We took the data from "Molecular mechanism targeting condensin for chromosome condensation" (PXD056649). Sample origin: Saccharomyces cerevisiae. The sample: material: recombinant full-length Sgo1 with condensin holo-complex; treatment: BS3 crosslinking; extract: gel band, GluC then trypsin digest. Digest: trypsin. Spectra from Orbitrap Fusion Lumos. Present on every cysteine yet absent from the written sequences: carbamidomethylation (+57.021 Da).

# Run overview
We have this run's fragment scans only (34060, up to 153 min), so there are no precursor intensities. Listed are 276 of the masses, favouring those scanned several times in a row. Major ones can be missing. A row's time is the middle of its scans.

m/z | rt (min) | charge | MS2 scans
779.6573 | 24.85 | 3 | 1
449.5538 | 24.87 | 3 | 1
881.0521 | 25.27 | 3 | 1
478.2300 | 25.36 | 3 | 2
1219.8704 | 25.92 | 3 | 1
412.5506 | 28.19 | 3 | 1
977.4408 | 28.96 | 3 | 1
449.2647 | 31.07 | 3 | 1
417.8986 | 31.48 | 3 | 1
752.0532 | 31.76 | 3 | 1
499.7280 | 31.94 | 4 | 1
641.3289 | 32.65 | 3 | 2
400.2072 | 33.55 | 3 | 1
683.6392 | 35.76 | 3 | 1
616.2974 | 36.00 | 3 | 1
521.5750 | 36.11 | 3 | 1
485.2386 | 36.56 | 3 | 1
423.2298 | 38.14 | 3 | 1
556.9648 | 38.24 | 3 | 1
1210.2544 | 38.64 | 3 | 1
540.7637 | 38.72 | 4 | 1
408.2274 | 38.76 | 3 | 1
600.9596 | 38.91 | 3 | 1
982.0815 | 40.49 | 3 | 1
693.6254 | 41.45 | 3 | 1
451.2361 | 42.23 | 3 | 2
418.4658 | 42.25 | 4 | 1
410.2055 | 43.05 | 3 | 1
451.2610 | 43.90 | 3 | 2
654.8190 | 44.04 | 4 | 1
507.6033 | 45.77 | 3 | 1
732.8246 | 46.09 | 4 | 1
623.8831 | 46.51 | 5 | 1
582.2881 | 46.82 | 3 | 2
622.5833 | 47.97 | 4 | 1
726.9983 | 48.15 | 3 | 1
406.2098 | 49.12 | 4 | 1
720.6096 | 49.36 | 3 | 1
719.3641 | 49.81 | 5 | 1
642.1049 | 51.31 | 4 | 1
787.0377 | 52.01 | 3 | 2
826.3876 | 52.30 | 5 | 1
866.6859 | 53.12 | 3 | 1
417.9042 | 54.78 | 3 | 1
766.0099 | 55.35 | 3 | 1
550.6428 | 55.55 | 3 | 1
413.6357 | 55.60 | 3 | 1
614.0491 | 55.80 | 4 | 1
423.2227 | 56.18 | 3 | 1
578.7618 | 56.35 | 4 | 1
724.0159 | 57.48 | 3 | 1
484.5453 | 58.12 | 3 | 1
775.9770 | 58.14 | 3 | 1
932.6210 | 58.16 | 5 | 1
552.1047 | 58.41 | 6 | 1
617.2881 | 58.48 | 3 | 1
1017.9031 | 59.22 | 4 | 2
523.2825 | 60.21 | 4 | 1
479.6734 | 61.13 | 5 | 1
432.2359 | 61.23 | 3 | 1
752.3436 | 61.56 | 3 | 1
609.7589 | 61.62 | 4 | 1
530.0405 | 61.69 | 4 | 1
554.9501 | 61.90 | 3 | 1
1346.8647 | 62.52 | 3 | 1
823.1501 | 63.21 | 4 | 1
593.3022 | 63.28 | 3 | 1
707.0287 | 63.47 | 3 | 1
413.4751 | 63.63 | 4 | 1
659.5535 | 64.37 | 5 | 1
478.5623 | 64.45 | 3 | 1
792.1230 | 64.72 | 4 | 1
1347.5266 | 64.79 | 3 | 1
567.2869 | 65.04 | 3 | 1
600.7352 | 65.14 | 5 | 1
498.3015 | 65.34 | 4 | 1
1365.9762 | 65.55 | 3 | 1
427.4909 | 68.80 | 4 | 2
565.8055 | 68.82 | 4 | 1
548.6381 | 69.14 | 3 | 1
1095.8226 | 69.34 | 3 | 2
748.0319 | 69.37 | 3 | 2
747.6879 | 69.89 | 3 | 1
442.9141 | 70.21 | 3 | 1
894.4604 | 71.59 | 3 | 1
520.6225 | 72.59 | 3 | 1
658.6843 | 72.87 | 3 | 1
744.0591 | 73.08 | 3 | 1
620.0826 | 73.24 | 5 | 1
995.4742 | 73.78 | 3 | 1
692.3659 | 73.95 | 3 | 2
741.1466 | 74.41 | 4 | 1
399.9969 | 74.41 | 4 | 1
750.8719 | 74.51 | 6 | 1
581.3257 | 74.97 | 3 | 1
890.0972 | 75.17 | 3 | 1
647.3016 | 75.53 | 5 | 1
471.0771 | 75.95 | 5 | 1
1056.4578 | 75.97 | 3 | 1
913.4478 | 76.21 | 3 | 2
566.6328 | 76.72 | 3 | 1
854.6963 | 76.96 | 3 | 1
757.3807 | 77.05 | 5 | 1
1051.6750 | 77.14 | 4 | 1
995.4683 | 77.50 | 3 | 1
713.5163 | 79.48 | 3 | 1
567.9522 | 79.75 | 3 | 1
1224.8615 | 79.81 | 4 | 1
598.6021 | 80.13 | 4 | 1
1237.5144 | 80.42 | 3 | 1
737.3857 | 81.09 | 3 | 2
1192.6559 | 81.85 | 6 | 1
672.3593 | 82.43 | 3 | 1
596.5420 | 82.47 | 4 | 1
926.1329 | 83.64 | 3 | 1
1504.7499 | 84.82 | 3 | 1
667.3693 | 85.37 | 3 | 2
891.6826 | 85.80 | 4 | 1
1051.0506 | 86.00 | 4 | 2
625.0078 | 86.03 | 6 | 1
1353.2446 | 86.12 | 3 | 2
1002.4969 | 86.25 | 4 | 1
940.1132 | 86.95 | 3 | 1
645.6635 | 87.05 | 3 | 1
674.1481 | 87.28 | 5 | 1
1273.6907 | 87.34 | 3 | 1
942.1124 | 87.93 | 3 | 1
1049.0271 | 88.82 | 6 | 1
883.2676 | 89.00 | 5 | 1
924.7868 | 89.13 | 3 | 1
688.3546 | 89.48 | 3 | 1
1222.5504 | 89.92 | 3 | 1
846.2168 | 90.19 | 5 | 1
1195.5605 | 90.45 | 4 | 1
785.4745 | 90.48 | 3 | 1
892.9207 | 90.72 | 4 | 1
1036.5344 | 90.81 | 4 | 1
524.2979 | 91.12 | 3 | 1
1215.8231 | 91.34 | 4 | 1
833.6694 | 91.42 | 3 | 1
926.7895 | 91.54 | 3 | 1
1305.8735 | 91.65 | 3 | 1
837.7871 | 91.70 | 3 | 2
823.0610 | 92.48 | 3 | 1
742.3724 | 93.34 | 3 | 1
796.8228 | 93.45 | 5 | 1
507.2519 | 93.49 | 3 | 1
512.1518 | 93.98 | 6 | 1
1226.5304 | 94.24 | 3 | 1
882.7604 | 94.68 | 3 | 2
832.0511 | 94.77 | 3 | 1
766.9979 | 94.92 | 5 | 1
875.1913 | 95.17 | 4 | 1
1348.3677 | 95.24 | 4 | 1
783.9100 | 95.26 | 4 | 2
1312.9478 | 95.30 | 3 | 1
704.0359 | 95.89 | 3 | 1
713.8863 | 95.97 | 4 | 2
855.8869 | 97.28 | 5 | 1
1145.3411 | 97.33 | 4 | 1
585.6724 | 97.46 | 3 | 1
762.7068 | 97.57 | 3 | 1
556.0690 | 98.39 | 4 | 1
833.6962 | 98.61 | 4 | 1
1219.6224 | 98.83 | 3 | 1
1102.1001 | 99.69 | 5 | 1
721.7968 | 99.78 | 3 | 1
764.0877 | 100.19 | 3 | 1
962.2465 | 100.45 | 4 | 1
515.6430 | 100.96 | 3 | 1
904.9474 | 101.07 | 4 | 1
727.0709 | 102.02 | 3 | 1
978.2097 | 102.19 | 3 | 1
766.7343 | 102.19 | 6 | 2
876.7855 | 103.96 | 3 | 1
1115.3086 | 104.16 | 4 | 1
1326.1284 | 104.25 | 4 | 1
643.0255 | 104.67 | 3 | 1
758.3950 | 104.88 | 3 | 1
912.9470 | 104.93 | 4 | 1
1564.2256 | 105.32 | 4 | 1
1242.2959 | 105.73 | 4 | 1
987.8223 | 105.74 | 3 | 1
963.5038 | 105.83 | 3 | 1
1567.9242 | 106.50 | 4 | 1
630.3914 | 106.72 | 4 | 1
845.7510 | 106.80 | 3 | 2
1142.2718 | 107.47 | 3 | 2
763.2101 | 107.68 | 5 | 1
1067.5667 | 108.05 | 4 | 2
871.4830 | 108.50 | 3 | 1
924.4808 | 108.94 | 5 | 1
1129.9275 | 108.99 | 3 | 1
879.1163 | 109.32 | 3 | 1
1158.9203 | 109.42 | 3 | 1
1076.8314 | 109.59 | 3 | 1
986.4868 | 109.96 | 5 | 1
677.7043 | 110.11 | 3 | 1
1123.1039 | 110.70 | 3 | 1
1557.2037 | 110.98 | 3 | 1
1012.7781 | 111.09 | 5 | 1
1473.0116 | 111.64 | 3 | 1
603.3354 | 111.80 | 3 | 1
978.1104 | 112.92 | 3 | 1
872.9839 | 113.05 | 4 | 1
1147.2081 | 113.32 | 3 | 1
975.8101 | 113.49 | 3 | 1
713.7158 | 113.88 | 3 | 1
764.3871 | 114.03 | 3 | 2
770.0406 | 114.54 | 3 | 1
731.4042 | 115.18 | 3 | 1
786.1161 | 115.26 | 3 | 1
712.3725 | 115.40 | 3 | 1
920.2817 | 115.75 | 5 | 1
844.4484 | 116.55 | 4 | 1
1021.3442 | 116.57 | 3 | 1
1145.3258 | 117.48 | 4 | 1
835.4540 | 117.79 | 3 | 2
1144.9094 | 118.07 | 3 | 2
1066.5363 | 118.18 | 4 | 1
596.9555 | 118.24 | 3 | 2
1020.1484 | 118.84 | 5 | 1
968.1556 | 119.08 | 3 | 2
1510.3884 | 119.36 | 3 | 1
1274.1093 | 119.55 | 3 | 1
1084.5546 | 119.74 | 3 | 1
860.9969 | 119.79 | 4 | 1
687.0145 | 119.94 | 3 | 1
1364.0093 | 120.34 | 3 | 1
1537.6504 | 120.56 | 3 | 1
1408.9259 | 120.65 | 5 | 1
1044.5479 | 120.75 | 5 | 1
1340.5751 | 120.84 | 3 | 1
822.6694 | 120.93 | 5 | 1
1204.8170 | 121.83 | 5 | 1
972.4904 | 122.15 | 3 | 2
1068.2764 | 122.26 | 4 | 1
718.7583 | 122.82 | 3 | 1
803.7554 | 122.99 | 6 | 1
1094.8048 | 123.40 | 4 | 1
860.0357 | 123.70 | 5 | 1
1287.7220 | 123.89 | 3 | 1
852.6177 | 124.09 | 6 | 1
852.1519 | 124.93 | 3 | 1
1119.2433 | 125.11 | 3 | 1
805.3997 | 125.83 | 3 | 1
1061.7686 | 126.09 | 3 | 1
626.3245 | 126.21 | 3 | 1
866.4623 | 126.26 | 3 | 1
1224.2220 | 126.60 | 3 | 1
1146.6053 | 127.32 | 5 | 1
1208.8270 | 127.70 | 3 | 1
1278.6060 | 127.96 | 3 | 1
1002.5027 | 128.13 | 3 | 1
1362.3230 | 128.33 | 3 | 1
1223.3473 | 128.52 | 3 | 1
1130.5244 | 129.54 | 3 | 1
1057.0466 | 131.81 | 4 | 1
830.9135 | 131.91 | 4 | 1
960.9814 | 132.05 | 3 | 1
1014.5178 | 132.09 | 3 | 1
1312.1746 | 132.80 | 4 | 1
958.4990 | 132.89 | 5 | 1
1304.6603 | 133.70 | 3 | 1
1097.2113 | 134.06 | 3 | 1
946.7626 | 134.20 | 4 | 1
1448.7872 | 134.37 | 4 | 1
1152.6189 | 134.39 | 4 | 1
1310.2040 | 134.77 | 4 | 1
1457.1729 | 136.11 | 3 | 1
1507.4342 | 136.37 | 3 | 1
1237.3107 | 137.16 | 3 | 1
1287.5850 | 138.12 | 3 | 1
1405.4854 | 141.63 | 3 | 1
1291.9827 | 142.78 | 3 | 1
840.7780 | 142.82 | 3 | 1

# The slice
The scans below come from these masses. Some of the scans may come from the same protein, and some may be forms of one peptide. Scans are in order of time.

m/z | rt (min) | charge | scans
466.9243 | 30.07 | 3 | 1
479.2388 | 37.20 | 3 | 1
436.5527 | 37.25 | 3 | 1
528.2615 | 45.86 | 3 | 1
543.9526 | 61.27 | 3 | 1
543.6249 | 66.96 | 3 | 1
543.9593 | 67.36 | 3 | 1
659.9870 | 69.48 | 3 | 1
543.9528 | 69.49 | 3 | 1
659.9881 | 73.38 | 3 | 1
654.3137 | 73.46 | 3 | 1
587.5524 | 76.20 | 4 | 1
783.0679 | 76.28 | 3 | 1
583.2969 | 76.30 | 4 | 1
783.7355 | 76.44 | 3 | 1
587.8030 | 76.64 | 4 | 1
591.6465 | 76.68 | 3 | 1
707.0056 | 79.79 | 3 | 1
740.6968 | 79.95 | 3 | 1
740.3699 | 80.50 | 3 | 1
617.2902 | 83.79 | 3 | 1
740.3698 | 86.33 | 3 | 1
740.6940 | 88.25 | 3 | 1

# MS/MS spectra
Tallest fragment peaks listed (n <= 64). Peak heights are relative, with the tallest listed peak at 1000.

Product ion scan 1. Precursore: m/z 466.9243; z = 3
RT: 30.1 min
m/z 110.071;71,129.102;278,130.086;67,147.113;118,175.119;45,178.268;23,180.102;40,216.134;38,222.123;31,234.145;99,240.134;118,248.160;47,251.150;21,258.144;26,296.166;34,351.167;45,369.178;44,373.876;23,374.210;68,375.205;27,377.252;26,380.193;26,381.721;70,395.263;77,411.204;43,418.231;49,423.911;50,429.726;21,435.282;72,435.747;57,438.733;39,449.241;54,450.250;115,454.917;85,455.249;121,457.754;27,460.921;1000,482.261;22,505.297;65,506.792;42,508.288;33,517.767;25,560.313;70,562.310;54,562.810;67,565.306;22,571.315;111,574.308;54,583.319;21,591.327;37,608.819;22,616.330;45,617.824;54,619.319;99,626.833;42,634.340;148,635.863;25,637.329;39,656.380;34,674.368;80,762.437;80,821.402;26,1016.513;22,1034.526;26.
Assigned peaks: 110.07 is Imm-H, 129.10 is y(1)-H2O, 130.09 is y(1)-NH3, 147.11 is y(1), 216.13 is y(2)-H2O, 234.15 is y(2), 240.13 is b(2)-H2O, 251.15 is internal-LH, 258.14 is b(2), 369.18 is b(3)-H2O, 374.21 is b(6)-H2O^2+, 380.19 is internal-ELH, 381.72 is y(7)^2+, 423.91 is y(11)^3+, 438.73 is b(7)-H2O^2+, 450.25 is y(8)^2+, 460.92 is precursor-H2O^3+, 482.26 is b(4)-H2O, 505.30 is y(5), 506.79 is y(9)^2+, 508.29 is internal-KELH, 517.77 is b(9)-H2O^2+, 562.31 is y(10)-H2O^2+, 562.81 is y(10)-H2O^2+ 13C, 571.32 is y(10)^2+, 574.31 is b(10)-H2O^2+, 583.32 is b(10)^2+, 616.33 is y(6)-H2O, 617.82 is b(11)-H2O^2+, 619.32 is b(5)-H2O, 626.83 is b(11)^2+, 634.34 is y(6), 637.33 is b(5), 762.44 is y(7), 1034.53 is b(9)-H2O
Candidates:
1. EKELHKEGTISK	99%

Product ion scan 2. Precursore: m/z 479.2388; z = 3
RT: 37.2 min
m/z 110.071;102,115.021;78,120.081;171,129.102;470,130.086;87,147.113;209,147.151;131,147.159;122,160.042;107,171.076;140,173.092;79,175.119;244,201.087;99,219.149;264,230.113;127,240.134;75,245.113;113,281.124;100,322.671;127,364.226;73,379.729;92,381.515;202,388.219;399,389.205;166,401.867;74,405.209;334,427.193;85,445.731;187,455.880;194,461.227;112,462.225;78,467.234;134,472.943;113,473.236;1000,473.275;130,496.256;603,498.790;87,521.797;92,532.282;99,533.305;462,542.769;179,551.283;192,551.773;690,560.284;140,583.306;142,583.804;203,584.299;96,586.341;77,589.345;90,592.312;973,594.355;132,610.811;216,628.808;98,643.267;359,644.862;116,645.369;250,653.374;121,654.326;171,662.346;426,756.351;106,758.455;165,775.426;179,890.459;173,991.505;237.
Assigned peaks: 175.12 is y(1), 230.11 is internal-TQ, 322.67 is y(5)-H2O^2+, 388.22 is y(6)^2+, 405.21 is y(3), 427.19 is b(4)-H2O, 445.73 is y(7)^2+, 473.24 is precursor-H2O^3+, 496.26 is y(8)^2+, 533.31 is y(4), 551.28 is y(9)-H2O^2+, 551.77 is y(9)-NH3^2+, 560.28 is y(9)^2+, 610.81 is y(10)^2+, 643.27 is b(6)-H2O, 654.33 is y(11)^2+, 662.35 is y(5), 756.35 is b(7)-H2O, 775.43 is y(6), 890.46 is y(7), 991.51 is y(8)
Candidates:
1. QSTQTDLEKTER	99%

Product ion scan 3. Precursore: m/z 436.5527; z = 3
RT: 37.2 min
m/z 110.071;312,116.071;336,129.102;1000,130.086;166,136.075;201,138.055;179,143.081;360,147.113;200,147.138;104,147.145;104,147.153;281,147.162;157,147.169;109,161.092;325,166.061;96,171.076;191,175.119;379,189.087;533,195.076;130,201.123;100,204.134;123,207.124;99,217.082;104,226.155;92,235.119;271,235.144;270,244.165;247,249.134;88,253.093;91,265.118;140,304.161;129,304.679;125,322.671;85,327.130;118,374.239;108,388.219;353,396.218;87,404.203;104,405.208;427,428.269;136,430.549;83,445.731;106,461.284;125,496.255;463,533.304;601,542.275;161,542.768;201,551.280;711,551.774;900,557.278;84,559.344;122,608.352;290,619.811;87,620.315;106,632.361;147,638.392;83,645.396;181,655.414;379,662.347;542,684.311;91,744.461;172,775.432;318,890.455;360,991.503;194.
Against scan 2, this peptide measures about 128.06 Da lighter. Shared peaks include that scan's y(4), y(5), y(6), y(6)^2+, y(7), y(7)^2+, y(8) and y(8)^2+.
Assigned peaks: 161.09 is a(2), 171.08 is b(2)-H2O, 175.12 is y(1), 189.09 is b(2), 217.08 is internal-TD, 304.16 is y(2), 322.67 is y(5)-H2O^2+, 388.22 is y(6)^2+, 405.21 is y(3), 430.55 is precursor-H2O^3+, 445.73 is y(7)^2+, 496.26 is y(8)^2+, 533.30 is y(4), 551.28 is y(9)-H2O^2+, 551.77 is y(9)-NH3^2+, 662.35 is y(5), 775.43 is y(6), 890.46 is y(7), 991.50 is y(8)
Candidates:
1. STQTDLEKTER	99%

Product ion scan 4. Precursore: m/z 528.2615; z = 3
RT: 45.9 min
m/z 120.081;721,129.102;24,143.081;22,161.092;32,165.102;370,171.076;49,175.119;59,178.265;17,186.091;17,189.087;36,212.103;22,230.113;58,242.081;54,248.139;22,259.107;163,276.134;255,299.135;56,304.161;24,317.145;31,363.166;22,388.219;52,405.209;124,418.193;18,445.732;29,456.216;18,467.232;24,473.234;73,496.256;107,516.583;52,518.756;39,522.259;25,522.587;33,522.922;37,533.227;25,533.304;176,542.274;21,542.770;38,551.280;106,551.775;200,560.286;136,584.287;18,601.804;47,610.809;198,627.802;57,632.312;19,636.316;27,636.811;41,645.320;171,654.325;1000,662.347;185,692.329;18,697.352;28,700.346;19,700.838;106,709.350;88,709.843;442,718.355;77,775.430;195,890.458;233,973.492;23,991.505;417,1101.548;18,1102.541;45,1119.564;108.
Against scan 2, the neutral mass is about 147.07 Da heavier. Shared peaks include that scan's y(6)^2+, y(7), y(7)^2+, y(8), y(8)^2+, y(9)^2+, y(10)^2+ and y(11)^2+.
Assigned peaks: 120.08 is Imm-F, 161.09 is internal-ST-CO, 171.08 is internal-ST-H2O, 175.12 is y(1), 189.09 is internal-ST, 212.10 is internal-TQ-H2O, 230.11 is internal-TQ, 248.14 is a(2), 259.11 is b(2)-NH3, 276.13 is b(2), 299.14 is internal-QST-H2O, 304.16 is y(2), 317.15 is internal-QST, 363.17 is b(3), 388.22 is y(6)^2+, 405.21 is y(3), 418.19 is internal-STQT, 445.73 is y(7)^2+, 496.26 is y(8)^2+, 522.26 is precursor-H2O^3+, 522.59 is precursor-NH3^3+, 522.92 is precursor-NH3^3+ 13C, 533.30 is y(4), 551.28 is y(9)-H2O^2+, 551.78 is y(9)-NH3^2+, 560.29 is y(9)^2+, 601.80 is y(10)-H2O^2+, 610.81 is y(10)^2+, 645.32 is y(5)-NH3, 654.33 is y(11)^2+, 662.35 is y(5), 709.35 is y(12)-H2O^2+, 709.84 is y(12)-NH3^2+, 718.36 is y(12)^2+, 775.43 is y(6), 890.46 is y(7), 973.49 is y(8)-H2O, 991.51 is y(8), 1101.55 is y(9)-H2O, 1102.54 is y(9)-NH3, 1119.56 is y(9)
Candidates:
1. FQSTQTDLEKTER	99%

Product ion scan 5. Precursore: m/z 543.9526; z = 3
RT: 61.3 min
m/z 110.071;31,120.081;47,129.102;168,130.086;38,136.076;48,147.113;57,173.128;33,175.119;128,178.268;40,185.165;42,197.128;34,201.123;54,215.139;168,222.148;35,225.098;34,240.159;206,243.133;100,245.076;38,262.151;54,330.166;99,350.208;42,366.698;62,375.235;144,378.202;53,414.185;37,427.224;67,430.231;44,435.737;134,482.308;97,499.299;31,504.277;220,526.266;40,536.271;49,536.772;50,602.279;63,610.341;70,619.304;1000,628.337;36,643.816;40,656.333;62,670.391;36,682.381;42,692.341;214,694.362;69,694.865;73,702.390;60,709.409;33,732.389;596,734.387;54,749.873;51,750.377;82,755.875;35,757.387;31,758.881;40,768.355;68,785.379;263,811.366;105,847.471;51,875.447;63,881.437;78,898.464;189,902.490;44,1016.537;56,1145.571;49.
Assigned peaks: 173.13 is internal-IS-CO, 175.12 is y(1), 201.12 is internal-IS, 215.14 is a(2), 243.13 is b(2), 245.08 is internal-N[Deamidated]E, 262.15 is y(2), 330.17 is internal-EIS, 366.70 is y(6)^2+, 375.24 is y(3), 504.28 is y(4), 602.28 is y(5)-NH3, 619.30 is y(5), 628.34 is y(11)-H2O^2+, 694.36 is y(12)^2+, 694.87 is y(12)^2+ 13C, 732.39 is y(6), 749.87 is y(13)-H2O^2+, 750.38 is y(13)-NH3^2+, 757.39 is a(7), 758.88 is y(13)^2+, 768.36 is b(7)-NH3, 785.38 is b(7), 881.44 is b(8)-NH3, 898.46 is b(8), 902.49 is y(8), 1016.54 is y(9), 1145.57 is y(10)
Candidates:
1. LENKENGLLN[Deamidated]EISR	99%

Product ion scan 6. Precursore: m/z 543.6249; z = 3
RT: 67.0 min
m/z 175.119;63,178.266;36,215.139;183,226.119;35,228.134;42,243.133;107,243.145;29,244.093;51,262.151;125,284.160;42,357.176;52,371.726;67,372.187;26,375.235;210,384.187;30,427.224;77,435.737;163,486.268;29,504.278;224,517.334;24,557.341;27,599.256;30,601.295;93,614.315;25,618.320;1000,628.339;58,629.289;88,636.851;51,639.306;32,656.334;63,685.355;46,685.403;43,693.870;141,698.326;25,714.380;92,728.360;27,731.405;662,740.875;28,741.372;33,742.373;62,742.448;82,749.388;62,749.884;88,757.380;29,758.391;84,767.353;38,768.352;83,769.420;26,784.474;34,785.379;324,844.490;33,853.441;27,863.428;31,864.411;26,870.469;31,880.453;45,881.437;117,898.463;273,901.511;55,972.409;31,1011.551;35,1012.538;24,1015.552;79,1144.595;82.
Compared with scan 5, the neutral mass is about 0.98 Da lighter. Recurring here: that scan's b(2), b(7), b(8), y(1), y(2), y(3) and y(4). Moved by the same mass: scan 5's y(5) to 618.32, y(6) to 731.41, y(8) to 901.51, y(9) to 1015.55, y(10) to 1144.60.
Assigned peaks: 175.12 is y(1), 215.14 is a(2), 228.13 is internal-LN, 243.13 is b(2), 243.15 is internal-NK, 244.09 is internal-EN, 262.15 is y(2), 357.18 is b(3), 372.19 is internal-ENK, 375.24 is y(3), 384.19 is b(7)-H2O^2+, 486.27 is y(4)-H2O, 504.28 is y(4), 601.30 is y(5)-NH3, 614.32 is b(5), 618.32 is y(5), 628.34 is y(11)-NH3^2+, 636.85 is y(11)^2+, 685.36 is y(12)-NH3^2+, 693.87 is y(12)^2+, 714.38 is y(6)-NH3, 728.36 is b(6), 731.41 is y(6), 749.39 is y(13)-H2O^2+, 749.88 is y(13)-NH3^2+, 757.38 is a(7), 758.39 is y(13)^2+, 768.35 is b(7)-NH3, 785.38 is b(7), 844.49 is y(7), 870.47 is a(8), 880.45 is b(8)-H2O, 881.44 is b(8)-NH3, 898.46 is b(8), 901.51 is y(8), 1011.55 is b(9), 1015.55 is y(9), 1144.60 is y(10)
Candidates:
1. LENKENGLLNEISR	99%

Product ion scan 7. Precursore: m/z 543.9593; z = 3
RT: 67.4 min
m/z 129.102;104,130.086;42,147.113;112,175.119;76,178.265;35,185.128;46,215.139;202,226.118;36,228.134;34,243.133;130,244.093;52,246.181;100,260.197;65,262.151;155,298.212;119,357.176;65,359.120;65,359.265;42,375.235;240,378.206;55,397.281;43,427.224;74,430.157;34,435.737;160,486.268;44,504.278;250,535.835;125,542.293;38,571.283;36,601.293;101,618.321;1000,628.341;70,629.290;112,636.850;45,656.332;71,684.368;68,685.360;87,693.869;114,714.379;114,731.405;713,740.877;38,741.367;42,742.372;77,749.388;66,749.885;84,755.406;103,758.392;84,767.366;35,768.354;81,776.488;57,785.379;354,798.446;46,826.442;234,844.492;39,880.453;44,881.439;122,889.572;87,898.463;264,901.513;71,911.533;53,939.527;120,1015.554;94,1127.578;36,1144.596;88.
Assigned peaks: 175.12 is y(1), 215.14 is a(2), 228.13 is internal-LN, 243.13 is b(2), 244.09 is internal-EN, 262.15 is y(2), 357.18 is b(3), 375.24 is y(3), 486.27 is y(4)-H2O, 504.28 is y(4), 601.29 is y(5)-NH3, 618.32 is y(5), 628.34 is y(11)-NH3^2+, 636.85 is y(11)^2+, 684.37 is b(12)^2+, 685.36 is y(12)-NH3^2+, 693.87 is y(12)^2+, 714.38 is y(6)-NH3, 731.41 is y(6), 749.39 is y(13)-H2O^2+, 749.89 is y(13)-NH3^2+, 758.39 is y(13)^2+, 767.37 is b(7)-H2O, 768.35 is b(7)-NH3, 785.38 is b(7), 844.49 is y(7), 880.45 is b(8)-H2O, 881.44 is b(8)-NH3, 898.46 is b(8), 901.51 is y(8), 1015.55 is y(9), 1127.58 is y(10)-NH3, 1144.60 is y(10)
Candidates:
1. LENKENGLLNEISR picked at isotope +1	99%

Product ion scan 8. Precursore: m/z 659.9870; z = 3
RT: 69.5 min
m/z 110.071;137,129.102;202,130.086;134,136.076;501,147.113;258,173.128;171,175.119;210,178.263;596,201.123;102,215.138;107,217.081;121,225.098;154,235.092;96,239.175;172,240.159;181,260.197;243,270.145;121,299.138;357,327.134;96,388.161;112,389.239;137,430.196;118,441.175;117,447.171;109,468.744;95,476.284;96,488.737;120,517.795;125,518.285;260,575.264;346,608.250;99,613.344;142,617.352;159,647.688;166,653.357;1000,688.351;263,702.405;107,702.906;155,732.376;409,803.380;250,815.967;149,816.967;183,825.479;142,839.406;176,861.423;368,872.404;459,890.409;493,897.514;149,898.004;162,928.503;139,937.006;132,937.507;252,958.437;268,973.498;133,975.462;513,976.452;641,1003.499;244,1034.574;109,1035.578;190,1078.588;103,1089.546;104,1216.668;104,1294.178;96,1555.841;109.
Assigned peaks: 129.10 is y(1)-H2O, 130.09 is y(1)-NH3, 147.11 is y(1), 260.20 is y(2), 389.24 is y(3), 430.20 is internal-DSLN, 447.17 is internal-TSEE, 518.29 is y(4), 575.26 is b(5), 617.35 is y(5), 688.35 is b(6), 732.38 is y(6), 803.38 is b(7), 861.42 is y(7), 872.40 is b(8)-H2O, 890.41 is b(8), 958.44 is y(8)-NH3, 975.46 is y(8), 1003.50 is b(9)
Candidates:
1. KTSEEIDSLNEDVEEIK	99%

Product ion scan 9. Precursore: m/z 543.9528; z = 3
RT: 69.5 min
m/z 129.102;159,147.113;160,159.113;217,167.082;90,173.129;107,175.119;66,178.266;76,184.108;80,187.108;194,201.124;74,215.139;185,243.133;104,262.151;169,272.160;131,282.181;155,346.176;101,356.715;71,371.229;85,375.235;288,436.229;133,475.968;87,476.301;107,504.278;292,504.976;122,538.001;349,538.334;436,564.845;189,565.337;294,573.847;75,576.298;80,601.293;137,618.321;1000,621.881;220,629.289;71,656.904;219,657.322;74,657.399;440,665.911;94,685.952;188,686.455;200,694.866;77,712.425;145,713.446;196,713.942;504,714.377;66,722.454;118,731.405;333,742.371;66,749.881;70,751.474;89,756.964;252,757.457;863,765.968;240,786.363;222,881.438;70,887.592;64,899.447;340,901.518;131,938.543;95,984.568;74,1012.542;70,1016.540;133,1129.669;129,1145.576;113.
The same precursor as scan 5, but 8 min later. A modification may sit on another residue here, which would move the fragments between the two sites. Recurring here: scan 5's b(2), y(1), y(2), y(3), y(4), y(9) and y(10).
Assigned peaks: 175.12 is y(1), 215.14 is a(2), 243.13 is b(2), 262.15 is y(2), 375.24 is y(3), 504.28 is y(4), 601.29 is y(5)-NH3, 618.32 is y(5), 714.38 is y(6)-NH3, 731.41 is y(6), 749.88 is y(13)-H2O^2+, 786.36 is b(7), 881.44 is b(8)-H2O, 899.45 is b(8), 901.52 is y(8), 1016.54 is y(9), 1145.58 is y(10)
Candidates:
1. LENKEN[Deamidated]GLLNEISR	98%

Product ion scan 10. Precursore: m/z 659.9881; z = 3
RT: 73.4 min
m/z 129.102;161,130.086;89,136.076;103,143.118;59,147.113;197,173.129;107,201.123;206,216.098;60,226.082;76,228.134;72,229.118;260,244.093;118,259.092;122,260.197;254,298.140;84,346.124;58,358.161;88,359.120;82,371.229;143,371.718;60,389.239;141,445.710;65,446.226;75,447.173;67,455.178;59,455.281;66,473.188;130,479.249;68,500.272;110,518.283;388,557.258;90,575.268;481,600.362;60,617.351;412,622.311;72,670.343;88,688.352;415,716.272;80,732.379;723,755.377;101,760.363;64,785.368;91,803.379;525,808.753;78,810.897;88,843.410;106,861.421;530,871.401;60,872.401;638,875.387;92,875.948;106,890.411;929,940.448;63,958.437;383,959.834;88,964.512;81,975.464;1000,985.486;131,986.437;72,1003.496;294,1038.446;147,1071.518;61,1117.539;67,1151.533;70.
The same precursor as scan 8, but 4 min later. Recurring here: scan 8's y(1), y(2), y(3), y(4), y(5), y(6), y(7) and y(8).
Assigned peaks: 129.10 is y(1)-H2O, 130.09 is y(1)-NH3, 147.11 is y(1), 173.13 is internal-SL-CO, 201.12 is internal-SL, 216.10 is internal-NE-CO, 226.08 is internal-NE-H2O, 228.13 is internal-LN, 229.12 is internal-ID, 244.09 is internal-NE, 259.09 is internal-EE, 260.20 is y(2), 346.12 is internal-SEE, 358.16 is internal-EID, 359.12 is internal-NED, 371.23 is y(3)-H2O, 389.24 is y(3), 445.71 is b(8)^2+, 446.23 is b(4), 447.17 is internal-TSEE, 473.19 is internal-EDVE, 500.27 is y(4)-H2O, 518.28 is y(4), 557.26 is b(5)-H2O, 575.27 is b(5), 617.35 is y(5), 670.34 is b(6)-H2O, 688.35 is b(6), 732.38 is y(6), 785.37 is b(7)-H2O, 803.38 is b(7), 843.41 is y(7)-H2O, 861.42 is y(7), 872.40 is b(8)-H2O, 890.41 is b(8), 958.44 is y(8)-NH3, 975.46 is y(8), 985.49 is b(9)-H2O, 1003.50 is b(9), 1071.52 is y(9)-NH3, 1117.54 is b(10)
Candidates:
1. KTSEEIDSLNEDVEEIK	99%

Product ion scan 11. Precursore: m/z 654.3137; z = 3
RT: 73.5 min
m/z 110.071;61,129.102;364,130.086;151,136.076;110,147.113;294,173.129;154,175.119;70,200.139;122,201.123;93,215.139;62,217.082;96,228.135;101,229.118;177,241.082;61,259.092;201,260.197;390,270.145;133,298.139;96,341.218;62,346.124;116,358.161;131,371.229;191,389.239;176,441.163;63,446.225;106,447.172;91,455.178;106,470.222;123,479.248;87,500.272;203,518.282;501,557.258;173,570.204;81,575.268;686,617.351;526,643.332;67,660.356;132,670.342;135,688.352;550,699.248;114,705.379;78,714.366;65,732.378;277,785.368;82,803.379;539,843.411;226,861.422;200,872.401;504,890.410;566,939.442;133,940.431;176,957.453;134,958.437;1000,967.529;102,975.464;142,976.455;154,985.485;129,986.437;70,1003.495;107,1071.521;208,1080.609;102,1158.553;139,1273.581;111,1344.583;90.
Compared with scan 8, this peptide measures about 17.02 Da lighter. Shared peaks include scan 8's b(9), y(1), y(2), y(3), y(4), y(5), y(6) and y(7). Shifted by that mass: scan 8's y(8) to 958.44.
Assigned peaks: 129.10 is y(1)-H2O, 130.09 is y(1)-NH3, 147.11 is y(1), 173.13 is internal-SL-CO, 201.12 is internal-SL, 217.08 is internal-SE, 229.12 is internal-ID, 241.08 is internal-EE-H2O, 259.09 is internal-EE, 260.20 is y(2), 298.14 is internal-SLN[Ammonia-loss], 346.12 is internal-SEE, 358.16 is internal-EID, 371.23 is y(3)-H2O, 389.24 is y(3), 441.16 is internal-N[Ammonia-loss]EDV, 446.23 is b(4), 447.17 is internal-TSEE, 455.18 is internal-LN[Ammonia-loss]ED, 500.27 is y(4)-H2O, 518.28 is y(4), 557.26 is b(5)-H2O, 575.27 is b(5), 617.35 is y(5), 660.36 is a(6), 670.34 is b(6)-H2O, 688.35 is b(6), 714.37 is y(6)-H2O, 732.38 is y(6), 785.37 is b(7)-H2O, 803.38 is b(7), 843.41 is y(7)-H2O, 861.42 is y(7), 872.40 is b(8)-H2O, 890.41 is b(8), 940.43 is y(8)-H2O, 958.44 is y(8), 985.49 is b(9)-H2O, 1003.50 is b(9), 1071.52 is y(9), 1158.55 is y(10), 1273.58 is y(11), 1344.58 is b(12)
Candidates:
1. KTSEEIDSLN[Ammonia-loss]EDVEEIK	75%
2. something else	25%

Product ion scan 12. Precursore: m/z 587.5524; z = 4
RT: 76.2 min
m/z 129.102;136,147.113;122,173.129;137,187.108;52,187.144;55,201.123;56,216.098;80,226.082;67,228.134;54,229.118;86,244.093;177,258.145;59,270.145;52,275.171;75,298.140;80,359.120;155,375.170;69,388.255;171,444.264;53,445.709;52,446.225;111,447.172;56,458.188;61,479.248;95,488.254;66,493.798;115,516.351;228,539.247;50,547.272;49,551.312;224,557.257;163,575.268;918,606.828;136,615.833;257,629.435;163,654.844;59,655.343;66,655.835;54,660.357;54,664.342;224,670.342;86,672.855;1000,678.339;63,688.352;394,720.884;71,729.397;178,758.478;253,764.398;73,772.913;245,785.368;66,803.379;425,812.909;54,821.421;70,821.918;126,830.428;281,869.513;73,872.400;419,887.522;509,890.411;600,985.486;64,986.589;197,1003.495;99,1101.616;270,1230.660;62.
Compared with scan 10, the neutral mass is about 369.24 Da heavier. Recurring here: that scan's b(4), b(5), b(6), b(7), b(8), b(8)^2+, b(9) and y(1). Shifted by that mass: that scan's y(2) to 629.44 (y(5) here), y(3) to 758.48 (y(6) here), y(4) to 887.52 (y(7) here), y(5) to 986.59 (y(8) here), y(6) to 1101.62 (y(9) here).
Assigned peaks: 129.10 is y(1)-H2O, 147.11 is y(1), 173.13 is internal-SL-CO, 201.12 is internal-SL, 216.10 is internal-NE-CO, 226.08 is internal-NE-H2O, 228.13 is internal-LN, 229.12 is internal-ID, 244.09 is internal-NE, 258.15 is y(2)-NH3, 275.17 is y(2), 359.12 is internal-NED, 388.26 is y(3), 444.26 is y(7)^2+, 445.71 is b(8)^2+, 446.23 is b(4), 447.17 is internal-TSEE, 458.19 is internal-NEDV, 493.80 is y(8)^2+, 516.35 is y(4), 547.27 is a(5), 551.31 is y(9)^2+, 557.26 is b(5)-H2O, 575.27 is b(5), 606.83 is y(10)-H2O^2+, 615.83 is y(10)^2+, 629.44 is y(5), 660.36 is a(6), 664.34 is y(11)-NH3^2+, 670.34 is b(6)-H2O, 672.86 is y(11)^2+, 688.35 is b(6), 720.88 is y(12)-NH3^2+, 729.40 is y(12)^2+, 758.48 is y(6), 764.40 is y(13)-NH3^2+, 772.91 is y(13)^2+, 785.37 is b(7)-H2O, 803.38 is b(7), 821.42 is y(14)-H2O^2+, 821.92 is y(14)-NH3^2+, 830.43 is y(14)^2+, 869.51 is y(7)-H2O, 872.40 is b(8)-H2O, 887.52 is y(7), 890.41 is b(8), 985.49 is b(9)-H2O, 986.59 is y(8), 1003.50 is b(9), 1101.62 is y(9), 1230.66 is y(10)
Candidates:
1. KTSEEIDSLNEDVEEIKLQK	99%

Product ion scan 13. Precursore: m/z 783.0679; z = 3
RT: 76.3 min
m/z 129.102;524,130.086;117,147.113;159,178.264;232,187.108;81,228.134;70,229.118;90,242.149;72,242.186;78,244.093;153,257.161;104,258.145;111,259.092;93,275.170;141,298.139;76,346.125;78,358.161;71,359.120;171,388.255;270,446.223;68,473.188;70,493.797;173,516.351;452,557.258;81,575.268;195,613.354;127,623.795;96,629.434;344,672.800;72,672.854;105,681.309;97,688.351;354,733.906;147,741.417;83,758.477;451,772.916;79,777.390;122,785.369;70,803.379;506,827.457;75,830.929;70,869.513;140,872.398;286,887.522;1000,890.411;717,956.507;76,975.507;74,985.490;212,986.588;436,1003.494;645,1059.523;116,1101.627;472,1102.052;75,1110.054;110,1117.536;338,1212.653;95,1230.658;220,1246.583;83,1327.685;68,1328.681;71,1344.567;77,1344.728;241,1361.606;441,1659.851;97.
The same neutral mass as scan 12, at another charge and at about the same time. Recurring here: scan 12's y(5), y(6), y(7), y(8), y(8)^2+, y(10), y(11)^2+ and y(13)^2+.
Assigned peaks: 129.10 is y(1)-H2O, 130.09 is y(1)-NH3, 147.11 is y(1), 228.13 is internal-LN, 229.12 is internal-ID, 242.15 is internal-LQ, 242.19 is internal-IK, 244.09 is internal-NE, 257.16 is y(2)-H2O, 258.15 is y(2)-NH3, 259.09 is internal-EE, 275.17 is y(2), 346.13 is internal-SEE, 358.16 is internal-EID, 359.12 is internal-NED, 388.26 is y(3), 446.22 is b(4), 473.19 is internal-EDVE, 493.80 is y(8)^2+, 516.35 is y(4), 557.26 is b(5)-H2O, 575.27 is b(5), 623.80 is b(11)^2+, 629.43 is y(5), 672.80 is b(12)-NH3^2+, 672.85 is y(11)^2+, 681.31 is b(12)^2+, 688.35 is b(6), 758.48 is y(6), 772.92 is y(13)^2+, 777.39 is precursor-NH3^3+, 785.37 is b(7)-H2O, 803.38 is b(7), 869.51 is y(7)-H2O, 872.40 is b(8)-H2O, 887.52 is y(7), 890.41 is b(8), 975.51 is a(9), 985.49 is b(9)-H2O, 986.59 is y(8), 1003.49 is b(9), 1059.52 is y(18)^2+, 1110.05 is y(19)^2+, 1117.54 is b(10), 1212.65 is y(10)-H2O, 1230.66 is y(10), 1246.58 is b(11), 1327.69 is y(11)-NH3, 1328.68 is y(11)-NH3 13C, 1361.61 is b(12), 1659.85 is y(14)
Candidates:
1. KTSEEIDSLNEDVEEIKLQK	99%

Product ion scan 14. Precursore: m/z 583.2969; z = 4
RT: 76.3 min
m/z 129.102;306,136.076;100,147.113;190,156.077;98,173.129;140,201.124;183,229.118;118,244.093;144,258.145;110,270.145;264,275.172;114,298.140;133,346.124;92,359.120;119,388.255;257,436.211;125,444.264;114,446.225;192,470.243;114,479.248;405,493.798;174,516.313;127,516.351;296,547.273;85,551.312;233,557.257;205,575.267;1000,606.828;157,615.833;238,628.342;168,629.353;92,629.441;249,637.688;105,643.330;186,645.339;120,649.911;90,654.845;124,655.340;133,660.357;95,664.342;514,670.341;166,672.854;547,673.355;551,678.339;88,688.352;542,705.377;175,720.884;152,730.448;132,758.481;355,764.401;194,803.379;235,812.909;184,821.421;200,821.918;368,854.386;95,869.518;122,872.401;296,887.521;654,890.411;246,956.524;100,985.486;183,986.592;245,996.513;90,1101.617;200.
Compared with scan 12, the neutral mass is about 17.02 Da lighter. The peaks in common include that scan's y(6), y(7), y(7)^2+, y(8), y(8)^2+, y(9), y(9)^2+ and y(10)^2+. Shifted by that mass, divided by the ion's charge: that scan's y(11)^2+ to 664.34, y(12)^2+ to 720.88, y(13)^2+ to 764.40, y(14)^2+ to 821.92.
Assigned peaks: 129.10 is y(1)-H2O, 147.11 is y(1), 173.13 is internal-SL-CO, 201.12 is internal-SL, 229.12 is internal-ID, 258.15 is y(2)-NH3, 275.17 is y(2), 298.14 is internal-SLN[Ammonia-loss], 346.12 is internal-SEE, 388.26 is y(3), 444.26 is y(7)^2+, 446.23 is b(4), 493.80 is y(8)^2+, 516.35 is y(4), 547.27 is a(5), 551.31 is y(9)^2+, 557.26 is b(5)-H2O, 575.27 is b(5), 606.83 is y(10)-H2O^2+, 615.83 is y(10)^2+, 629.44 is y(5), 655.34 is y(11)-H2O^2+, 660.36 is a(6), 664.34 is y(11)^2+, 670.34 is b(6)-H2O, 688.35 is b(6), 720.88 is y(12)^2+, 758.48 is y(6), 764.40 is y(13)^2+, 803.38 is b(7), 812.91 is y(14)-H2O^2+, 821.92 is y(14)^2+, 869.52 is y(7)-H2O, 872.40 is b(8)-H2O, 887.52 is y(7), 890.41 is b(8), 985.49 is b(9)-H2O, 986.59 is y(8), 1101.62 is y(9)
Candidates:
1. KTSEEIDSLN[Ammonia-loss]EDVEEIKLQK	75%
2. something else	25%

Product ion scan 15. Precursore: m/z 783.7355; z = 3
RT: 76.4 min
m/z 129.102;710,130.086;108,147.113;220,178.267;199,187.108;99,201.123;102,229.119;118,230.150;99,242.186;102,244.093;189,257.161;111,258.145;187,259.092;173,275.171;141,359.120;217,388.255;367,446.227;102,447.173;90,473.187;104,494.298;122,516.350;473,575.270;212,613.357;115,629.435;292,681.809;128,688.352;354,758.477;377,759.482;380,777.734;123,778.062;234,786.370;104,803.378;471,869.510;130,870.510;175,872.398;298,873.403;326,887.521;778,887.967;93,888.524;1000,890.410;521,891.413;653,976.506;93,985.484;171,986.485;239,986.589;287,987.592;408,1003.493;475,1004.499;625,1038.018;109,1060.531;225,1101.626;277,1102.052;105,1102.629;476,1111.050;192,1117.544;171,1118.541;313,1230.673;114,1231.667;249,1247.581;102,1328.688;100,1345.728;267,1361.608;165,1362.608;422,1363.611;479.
Assigned peaks: 129.10 is y(1)-H2O, 130.09 is y(1)-NH3, 147.11 is y(1), 201.12 is internal-SL, 229.12 is internal-ID, 230.15 is b(2), 242.19 is internal-IK, 244.09 is internal-NE, 257.16 is y(2)-H2O, 258.15 is y(2)-NH3, 259.09 is internal-EE, 275.17 is y(2), 359.12 is internal-NED, 388.26 is y(3), 446.23 is b(4), 447.17 is internal-TSEE, 473.19 is internal-EDVE, 516.35 is y(4), 575.27 is b(5), 629.44 is y(5), 688.35 is b(6), 758.48 is y(6), 759.48 is y(6) 13C, 803.38 is b(7), 869.51 is y(7)-H2O, 870.51 is y(7)-H2O 13C, 872.40 is b(8)-H2O, 873.40 is b(8)-H2O 13C, 887.52 is y(7), 888.52 is y(7) 13C, 890.41 is b(8), 891.41 is b(8) 13C, 985.48 is b(9)-H2O, 986.49 is b(9)-H2O 13C, 986.59 is y(8), 987.59 is y(8) 13C, 1003.49 is b(9), 1004.50 is b(9) 13C, 1101.63 is y(9), 1102.63 is y(9) 13C, 1117.54 is b(10), 1118.54 is b(10) 13C, 1361.61 is b(12), 1362.61 is b(12) 13C, 1363.61 is b(12) 13C2
Candidates:
1. KTSEEIDSLNEDVEEIKLQK picked at isotope +2	99%

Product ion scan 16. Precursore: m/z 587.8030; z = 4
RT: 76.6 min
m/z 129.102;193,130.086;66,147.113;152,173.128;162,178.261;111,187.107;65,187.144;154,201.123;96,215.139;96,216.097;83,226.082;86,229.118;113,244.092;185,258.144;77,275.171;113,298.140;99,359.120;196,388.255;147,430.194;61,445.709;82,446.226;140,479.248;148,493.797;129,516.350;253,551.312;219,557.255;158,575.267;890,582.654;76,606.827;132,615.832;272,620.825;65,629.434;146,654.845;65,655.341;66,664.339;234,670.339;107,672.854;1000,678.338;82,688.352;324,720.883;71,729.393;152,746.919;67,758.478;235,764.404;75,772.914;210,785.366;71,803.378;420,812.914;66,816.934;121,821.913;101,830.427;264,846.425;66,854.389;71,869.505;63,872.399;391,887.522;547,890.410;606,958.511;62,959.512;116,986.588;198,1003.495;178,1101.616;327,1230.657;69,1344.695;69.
Assigned peaks: 129.10 is y(1)-H2O, 130.09 is y(1)-NH3, 147.11 is y(1), 173.13 is internal-SL-CO, 201.12 is internal-SL, 216.10 is internal-NE-CO, 226.08 is internal-NE-H2O, 229.12 is internal-ID, 244.09 is internal-NE, 258.14 is y(2)-NH3, 275.17 is y(2), 359.12 is internal-NED, 388.26 is y(3), 430.19 is internal-DSLN, 445.71 is b(8)^2+, 446.23 is b(4), 493.80 is y(8)^2+, 516.35 is y(4), 551.31 is y(9)^2+, 557.26 is b(5)-H2O, 575.27 is b(5), 606.83 is y(10)-H2O^2+, 615.83 is y(10)^2+, 629.43 is y(5), 664.34 is y(11)-NH3^2+, 670.34 is b(6)-H2O, 672.85 is y(11)^2+, 688.35 is b(6), 720.88 is y(12)-NH3^2+, 729.39 is y(12)^2+, 758.48 is y(6), 764.40 is y(13)-NH3^2+, 772.91 is y(13)^2+, 785.37 is b(7)-H2O, 803.38 is b(7), 821.91 is y(14)-NH3^2+, 830.43 is y(14)^2+, 869.51 is y(7)-H2O, 872.40 is b(8)-H2O, 887.52 is y(7), 890.41 is b(8), 986.59 is y(8), 1003.50 is b(9), 1101.62 is y(9), 1230.66 is y(10), 1344.70 is y(11)
Candidates:
1. KTSEEIDSLNEDVEEIKLQK picked at isotope +1	99%

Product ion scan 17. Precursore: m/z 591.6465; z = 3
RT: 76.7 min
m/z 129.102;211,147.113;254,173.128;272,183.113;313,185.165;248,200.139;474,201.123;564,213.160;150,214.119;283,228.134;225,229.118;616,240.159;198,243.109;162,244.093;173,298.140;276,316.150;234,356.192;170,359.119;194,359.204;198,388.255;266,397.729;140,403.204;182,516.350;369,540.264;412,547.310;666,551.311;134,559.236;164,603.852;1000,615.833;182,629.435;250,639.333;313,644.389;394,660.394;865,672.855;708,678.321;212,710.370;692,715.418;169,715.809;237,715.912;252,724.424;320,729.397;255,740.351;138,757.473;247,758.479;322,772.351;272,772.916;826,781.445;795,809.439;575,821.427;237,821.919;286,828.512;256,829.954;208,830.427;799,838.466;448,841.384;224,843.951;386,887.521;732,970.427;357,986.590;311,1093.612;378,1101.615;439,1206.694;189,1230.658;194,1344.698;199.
Relative to scan 12, this peptide measures about 574.26 Da lighter. The peaks in common include scan 12's y(9), y(9)^2+, y(10), y(10)^2+, y(11)^2+, y(12)^2+, y(13)^2+ and y(14)^2+. Moved by the same mass: scan 12's b(7) to 229.12 (b(2) here), b(8) to 316.15 (b(3) here).
Assigned peaks: 129.10 is y(1)-H2O, 147.11 is y(1), 201.12 is a(2), 229.12 is b(2), 298.14 is b(3)-H2O, 316.15 is b(3), 359.12 is internal-NED, 388.26 is y(3), 516.35 is y(4), 551.31 is y(9)^2+, 615.83 is y(10)^2+, 629.44 is y(5), 672.86 is y(11)^2+, 729.40 is y(12)^2+, 758.48 is y(6), 772.92 is y(13)^2+, 821.43 is y(14)-H2O^2+, 821.92 is y(14)-NH3^2+, 830.43 is y(14)^2+, 887.52 is y(7), 986.59 is y(8), 1101.62 is y(9), 1230.66 is y(10), 1344.70 is y(11)
Candidates:
1. IDSLNEDVEEIKLQK	99%

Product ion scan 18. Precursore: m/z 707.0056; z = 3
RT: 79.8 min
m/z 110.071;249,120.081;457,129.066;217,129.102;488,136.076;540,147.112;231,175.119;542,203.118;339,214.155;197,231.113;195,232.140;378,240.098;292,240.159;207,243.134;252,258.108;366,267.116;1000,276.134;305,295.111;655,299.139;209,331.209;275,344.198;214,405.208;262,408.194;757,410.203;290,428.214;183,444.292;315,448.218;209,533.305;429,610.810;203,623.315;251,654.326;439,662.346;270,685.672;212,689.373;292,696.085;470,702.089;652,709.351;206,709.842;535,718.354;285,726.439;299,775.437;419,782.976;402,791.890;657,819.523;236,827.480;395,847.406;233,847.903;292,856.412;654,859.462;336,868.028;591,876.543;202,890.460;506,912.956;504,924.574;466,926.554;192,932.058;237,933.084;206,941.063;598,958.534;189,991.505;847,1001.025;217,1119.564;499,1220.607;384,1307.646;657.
Against scan 4, the neutral mass is about 536.23 Da heavier. Recurring here: scan 4's y(5), y(6), y(7), y(8), y(9), y(10)^2+, y(11)^2+ and y(12)^2+.
Assigned peaks: 120.08 is Imm-F, 175.12 is y(1), 231.11 is b(2)-CH4SO, 243.13 is internal-LE, 267.12 is a(2), 276.13 is internal-FQ, 295.11 is b(2), 344.20 is b(3)-CH4SO, 405.21 is y(3), 408.19 is b(3), 533.31 is y(4), 610.81 is y(10)^2+, 654.33 is y(11)^2+, 662.35 is y(5), 685.67 is precursor-CH4SO^3+, 709.35 is y(12)-H2O^2+, 709.84 is y(12)-NH3^2+, 718.35 is y(12)^2+, 775.44 is y(6), 791.89 is y(13)^2+, 847.41 is y(14)-H2O^2+, 847.90 is y(14)-NH3^2+, 856.41 is y(14)^2+, 890.46 is y(7), 912.96 is y(15)^2+, 991.51 is y(8), 1119.56 is y(9), 1220.61 is y(10), 1307.65 is y(11)
Candidates:
1. M[Oxidation]FLEFQSTQTDLEKTER	99%

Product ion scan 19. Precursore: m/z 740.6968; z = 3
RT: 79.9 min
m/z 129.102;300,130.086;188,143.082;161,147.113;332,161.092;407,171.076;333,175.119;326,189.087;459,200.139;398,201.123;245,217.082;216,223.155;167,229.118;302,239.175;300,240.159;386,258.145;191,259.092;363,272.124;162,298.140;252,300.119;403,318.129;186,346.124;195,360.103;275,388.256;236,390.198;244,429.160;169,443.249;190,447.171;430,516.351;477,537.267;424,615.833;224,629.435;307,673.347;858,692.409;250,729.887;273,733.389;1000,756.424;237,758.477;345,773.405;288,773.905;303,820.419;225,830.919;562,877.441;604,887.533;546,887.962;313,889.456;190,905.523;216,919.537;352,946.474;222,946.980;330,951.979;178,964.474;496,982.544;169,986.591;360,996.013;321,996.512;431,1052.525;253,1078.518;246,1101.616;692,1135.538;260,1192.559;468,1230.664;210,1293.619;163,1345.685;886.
Relative to scan 12, this peptide measures about 127.11 Da lighter. Shared peaks include that scan's y(3), y(4), y(5), y(6), y(8), y(9), y(10) and y(10)^2+.
Assigned peaks: 129.10 is y(1)-H2O, 130.09 is y(1)-NH3, 147.11 is y(1), 161.09 is a(2), 171.08 is b(2)-H2O, 189.09 is b(2), 201.12 is internal-SL, 217.08 is internal-SE, 229.12 is internal-ID, 258.15 is y(2)-NH3, 259.09 is internal-EE, 300.12 is b(3)-H2O, 318.13 is b(3), 346.12 is internal-SEE, 360.10 is internal-N[Deamidated]ED, 388.26 is y(3), 429.16 is b(4)-H2O, 447.17 is b(4), 516.35 is y(4), 615.83 is y(10)^2+, 629.44 is y(5), 673.35 is y(11)^2+, 729.89 is y(12)^2+, 758.48 is y(6), 773.41 is y(13)^2+, 773.91 is y(13)^2+ 13C, 830.92 is y(14)^2+, 951.98 is y(16)^2+, 986.59 is y(8), 1101.62 is y(9), 1230.66 is y(10), 1345.69 is y(11)
Candidates:
1. TSEEIDSLN[Deamidated]EDVEEIKLQK	99%

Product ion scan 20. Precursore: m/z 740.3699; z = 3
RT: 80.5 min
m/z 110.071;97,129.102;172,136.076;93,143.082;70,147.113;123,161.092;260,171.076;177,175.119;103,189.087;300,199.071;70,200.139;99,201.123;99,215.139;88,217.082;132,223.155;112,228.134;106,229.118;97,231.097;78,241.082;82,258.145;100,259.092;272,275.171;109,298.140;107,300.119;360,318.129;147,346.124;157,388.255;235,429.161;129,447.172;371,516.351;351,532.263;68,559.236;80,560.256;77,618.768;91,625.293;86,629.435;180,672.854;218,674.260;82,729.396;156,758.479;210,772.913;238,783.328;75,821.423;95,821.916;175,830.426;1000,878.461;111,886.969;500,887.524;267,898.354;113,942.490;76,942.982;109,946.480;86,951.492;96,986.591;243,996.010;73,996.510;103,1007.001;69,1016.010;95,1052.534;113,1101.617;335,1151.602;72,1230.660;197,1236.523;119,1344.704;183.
Relative to scan 19, the neutral mass is about 0.98 Da lighter. Recurring here: that scan's y(1), y(3), y(4), y(5), y(6), y(8), y(9) and y(10). Shifted by that mass, divided by the ion's charge: scan 19's y(11) to 1344.70, y(11)^2+ to 672.85, y(12)^2+ to 729.40, y(13)^2+ to 772.91, y(14)^2+ to 830.43.
Assigned peaks: 129.10 is y(1)-H2O, 147.11 is y(1), 161.09 is a(2), 171.08 is b(2)-H2O, 189.09 is b(2), 199.07 is internal-SE-H2O, 200.14 is internal-LN-CO, 201.12 is internal-SL, 217.08 is internal-SE, 228.13 is internal-LN, 229.12 is internal-ID, 231.10 is internal-EE-CO, 241.08 is internal-EE-H2O, 258.15 is y(2)-NH3, 259.09 is internal-EE, 275.17 is y(2), 300.12 is b(3)-H2O, 318.13 is b(3), 346.12 is internal-SEE, 388.26 is y(3), 429.16 is b(4)-H2O, 447.17 is b(4), 516.35 is y(4), 532.26 is a(5), 560.26 is b(5), 629.44 is y(5), 672.85 is y(11)^2+, 729.40 is y(12)^2+, 758.48 is y(6), 772.91 is y(13)^2+, 821.42 is y(14)-H2O^2+, 821.92 is y(14)-NH3^2+, 830.43 is y(14)^2+, 878.46 is y(15)-NH3^2+, 886.97 is y(15)^2+, 887.52 is y(7), 942.49 is y(16)-H2O^2+, 942.98 is y(16)-NH3^2+, 951.49 is y(16)^2+, 986.59 is y(8), 1007.00 is y(17)-H2O^2+, 1016.01 is y(17)^2+, 1101.62 is y(9), 1230.66 is y(10), 1344.70 is y(11)
Candidates:
1. TSEEIDSLNEDVEEIKLQK	99%

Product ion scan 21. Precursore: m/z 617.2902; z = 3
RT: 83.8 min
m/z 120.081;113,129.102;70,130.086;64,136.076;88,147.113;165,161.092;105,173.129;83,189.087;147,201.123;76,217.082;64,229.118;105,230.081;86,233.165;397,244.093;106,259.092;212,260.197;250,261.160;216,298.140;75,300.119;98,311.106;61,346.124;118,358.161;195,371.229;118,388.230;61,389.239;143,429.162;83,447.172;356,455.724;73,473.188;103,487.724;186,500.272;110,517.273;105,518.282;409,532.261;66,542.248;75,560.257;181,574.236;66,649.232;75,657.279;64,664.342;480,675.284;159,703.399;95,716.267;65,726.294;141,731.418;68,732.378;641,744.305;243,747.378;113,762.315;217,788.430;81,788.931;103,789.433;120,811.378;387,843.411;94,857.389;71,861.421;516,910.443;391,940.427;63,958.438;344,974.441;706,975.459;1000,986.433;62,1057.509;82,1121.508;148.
Against scan 8, this peptide measures about 128.09 Da lighter. Shared peaks include scan 8's y(1), y(2), y(3), y(4), y(6), y(7) and y(8). Moved by the same mass: that scan's b(5) to 447.17 (b(4) here), b(6) to 560.26 (b(5) here), b(7) to 675.28 (b(6) here), b(8) to 762.32 (b(7) here).
Assigned peaks: 129.10 is y(1)-H2O, 130.09 is y(1)-NH3, 147.11 is y(1), 161.09 is a(2), 173.13 is internal-SL-CO, 189.09 is b(2), 201.12 is internal-SL, 217.08 is internal-SE, 229.12 is internal-ID, 244.09 is internal-NE, 259.09 is internal-EE, 260.20 is y(2), 300.12 is b(3)-H2O, 346.12 is internal-SEE, 358.16 is internal-EID, 371.23 is y(3)-H2O, 389.24 is y(3), 429.16 is b(4)-H2O, 447.17 is b(4), 473.19 is internal-EDVE, 500.27 is y(4)-H2O, 518.28 is y(4), 532.26 is a(5), 542.25 is b(5)-H2O, 560.26 is b(5), 657.28 is b(6)-H2O, 675.28 is b(6), 732.38 is y(6), 744.31 is b(7)-H2O, 762.32 is b(7), 843.41 is y(7)-H2O, 857.39 is b(8)-H2O, 861.42 is y(7), 958.44 is y(8)-NH3, 975.46 is y(8)
Candidates:
1. TSEEIDSLNEDVEEIK	99%

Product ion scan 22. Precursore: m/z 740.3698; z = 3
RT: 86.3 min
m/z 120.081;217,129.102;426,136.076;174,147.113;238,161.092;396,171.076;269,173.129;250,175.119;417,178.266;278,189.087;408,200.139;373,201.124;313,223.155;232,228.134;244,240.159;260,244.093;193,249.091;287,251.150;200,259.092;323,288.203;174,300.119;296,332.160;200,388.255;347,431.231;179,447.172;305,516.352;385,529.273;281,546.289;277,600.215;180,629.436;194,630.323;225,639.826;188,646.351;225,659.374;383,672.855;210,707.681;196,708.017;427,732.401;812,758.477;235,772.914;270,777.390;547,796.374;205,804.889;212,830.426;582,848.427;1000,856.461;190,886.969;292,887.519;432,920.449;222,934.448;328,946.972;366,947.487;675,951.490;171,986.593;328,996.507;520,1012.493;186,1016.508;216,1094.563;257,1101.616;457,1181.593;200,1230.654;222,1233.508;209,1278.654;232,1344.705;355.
The same precursor as scan 20, but 6 min later. The peaks in common include scan 20's y(9), y(10), y(11), y(11)^2+, y(13)^2+, y(14)^2+, y(15)^2+ and y(16)^2+.
Assigned peaks: 129.10 is y(1)-H2O, 147.11 is y(1), 161.09 is a(2), 171.08 is b(2)-H2O, 189.09 is b(2), 300.12 is b(3)-H2O, 388.26 is y(3), 447.17 is b(4), 516.35 is y(4), 629.44 is y(5), 672.86 is y(11)^2+, 758.48 is y(6), 772.91 is y(13)^2+, 830.43 is y(14)^2+, 886.97 is y(15)^2+, 887.52 is y(7), 951.49 is y(16)^2+, 986.59 is y(8), 1101.62 is y(9), 1230.65 is y(10), 1233.51 is b(11), 1344.71 is y(11)
Candidates:
1. TSEEIDSLNEDVEEIKLQK	99%

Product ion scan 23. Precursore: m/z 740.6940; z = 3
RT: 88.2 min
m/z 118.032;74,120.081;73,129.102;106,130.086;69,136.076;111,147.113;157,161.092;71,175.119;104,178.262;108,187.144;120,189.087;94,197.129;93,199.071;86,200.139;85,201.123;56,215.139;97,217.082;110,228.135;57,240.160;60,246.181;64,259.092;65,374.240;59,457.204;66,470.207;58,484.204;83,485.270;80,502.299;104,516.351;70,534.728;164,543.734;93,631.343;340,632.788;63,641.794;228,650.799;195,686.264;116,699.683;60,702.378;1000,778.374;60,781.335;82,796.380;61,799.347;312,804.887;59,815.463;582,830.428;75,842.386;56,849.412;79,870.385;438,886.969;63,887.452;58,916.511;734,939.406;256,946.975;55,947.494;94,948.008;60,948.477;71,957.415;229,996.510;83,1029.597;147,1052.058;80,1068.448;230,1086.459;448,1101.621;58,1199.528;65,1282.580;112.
Assigned peaks: 129.10 is y(1)-H2O, 130.09 is y(1)-NH3, 147.11 is y(1), 161.09 is a(2), 189.09 is b(2), 516.35 is y(4), 887.45 is y(15)^2+, 1101.62 is y(9)
Candidates:
1. TSEEIDSLN[Deamidated]EDVEEIKLQK	20%
2. TSEEIDSLNEDVEEIKLQK picked at isotope +1	15%
3. something else	65%

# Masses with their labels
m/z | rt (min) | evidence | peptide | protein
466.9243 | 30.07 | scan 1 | EKELHKEGTISK | SMC2
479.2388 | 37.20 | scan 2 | QSTQTDLEKTER | SMC2
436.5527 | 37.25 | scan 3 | STQTDLEKTER | SMC2
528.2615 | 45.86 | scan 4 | FQSTQTDLEKTER | SMC2
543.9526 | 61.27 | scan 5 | LENKENGLLN[Deamidated]EISR | SMC2
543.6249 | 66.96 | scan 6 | LENKENGLLNEISR | SMC2
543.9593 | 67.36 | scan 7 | LENKENGLLNEISR picked at isotope +1 | SMC2
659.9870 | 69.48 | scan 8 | KTSEEIDSLNEDVEEIK | SMC2
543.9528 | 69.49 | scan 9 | LENKEN[Deamidated]GLLNEISR | SMC2
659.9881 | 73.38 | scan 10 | KTSEEIDSLNEDVEEIK | SMC2
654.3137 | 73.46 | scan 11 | KTSEEIDSLN[Ammonia-loss]EDVEEIK (uncertain) | SMC2, if the peptide is right
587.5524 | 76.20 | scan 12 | KTSEEIDSLNEDVEEIKLQK | SMC2
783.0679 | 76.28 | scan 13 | KTSEEIDSLNEDVEEIKLQK | SMC2
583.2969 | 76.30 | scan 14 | KTSEEIDSLN[Ammonia-loss]EDVEEIKLQK (uncertain) | SMC2, if the peptide is right
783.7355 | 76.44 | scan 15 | KTSEEIDSLNEDVEEIKLQK picked at isotope +2 | SMC2
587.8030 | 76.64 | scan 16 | KTSEEIDSLNEDVEEIKLQK picked at isotope +1 | SMC2
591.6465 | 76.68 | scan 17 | IDSLNEDVEEIKLQK | SMC2
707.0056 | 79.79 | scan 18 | M[Oxidation]FLEFQSTQTDLEKTER | SMC2
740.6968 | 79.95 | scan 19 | TSEEIDSLN[Deamidated]EDVEEIKLQK | SMC2
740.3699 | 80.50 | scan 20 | TSEEIDSLNEDVEEIKLQK | SMC2
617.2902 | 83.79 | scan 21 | TSEEIDSLNEDVEEIK | SMC2
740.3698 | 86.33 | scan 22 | TSEEIDSLNEDVEEIKLQK | SMC2
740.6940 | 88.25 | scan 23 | TSEEIDSLN[Deamidated]EDVEEIKLQK (only a guess) | SMC2, if the peptide is right

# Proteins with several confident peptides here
- Scans 1, 2, 3, 4, 5, 6, 7, 8, 9, 10, 12, 13, 15, 16, 17, 18, 19, 20, 21 and 22: 11 peptides of Structural maintenance of chromosomes protein 2 (SMC2, P38989). These scans cover residues 216-232 and 269-314 of its 1170 residues. Scans 11, 14 and 23 may belong here too.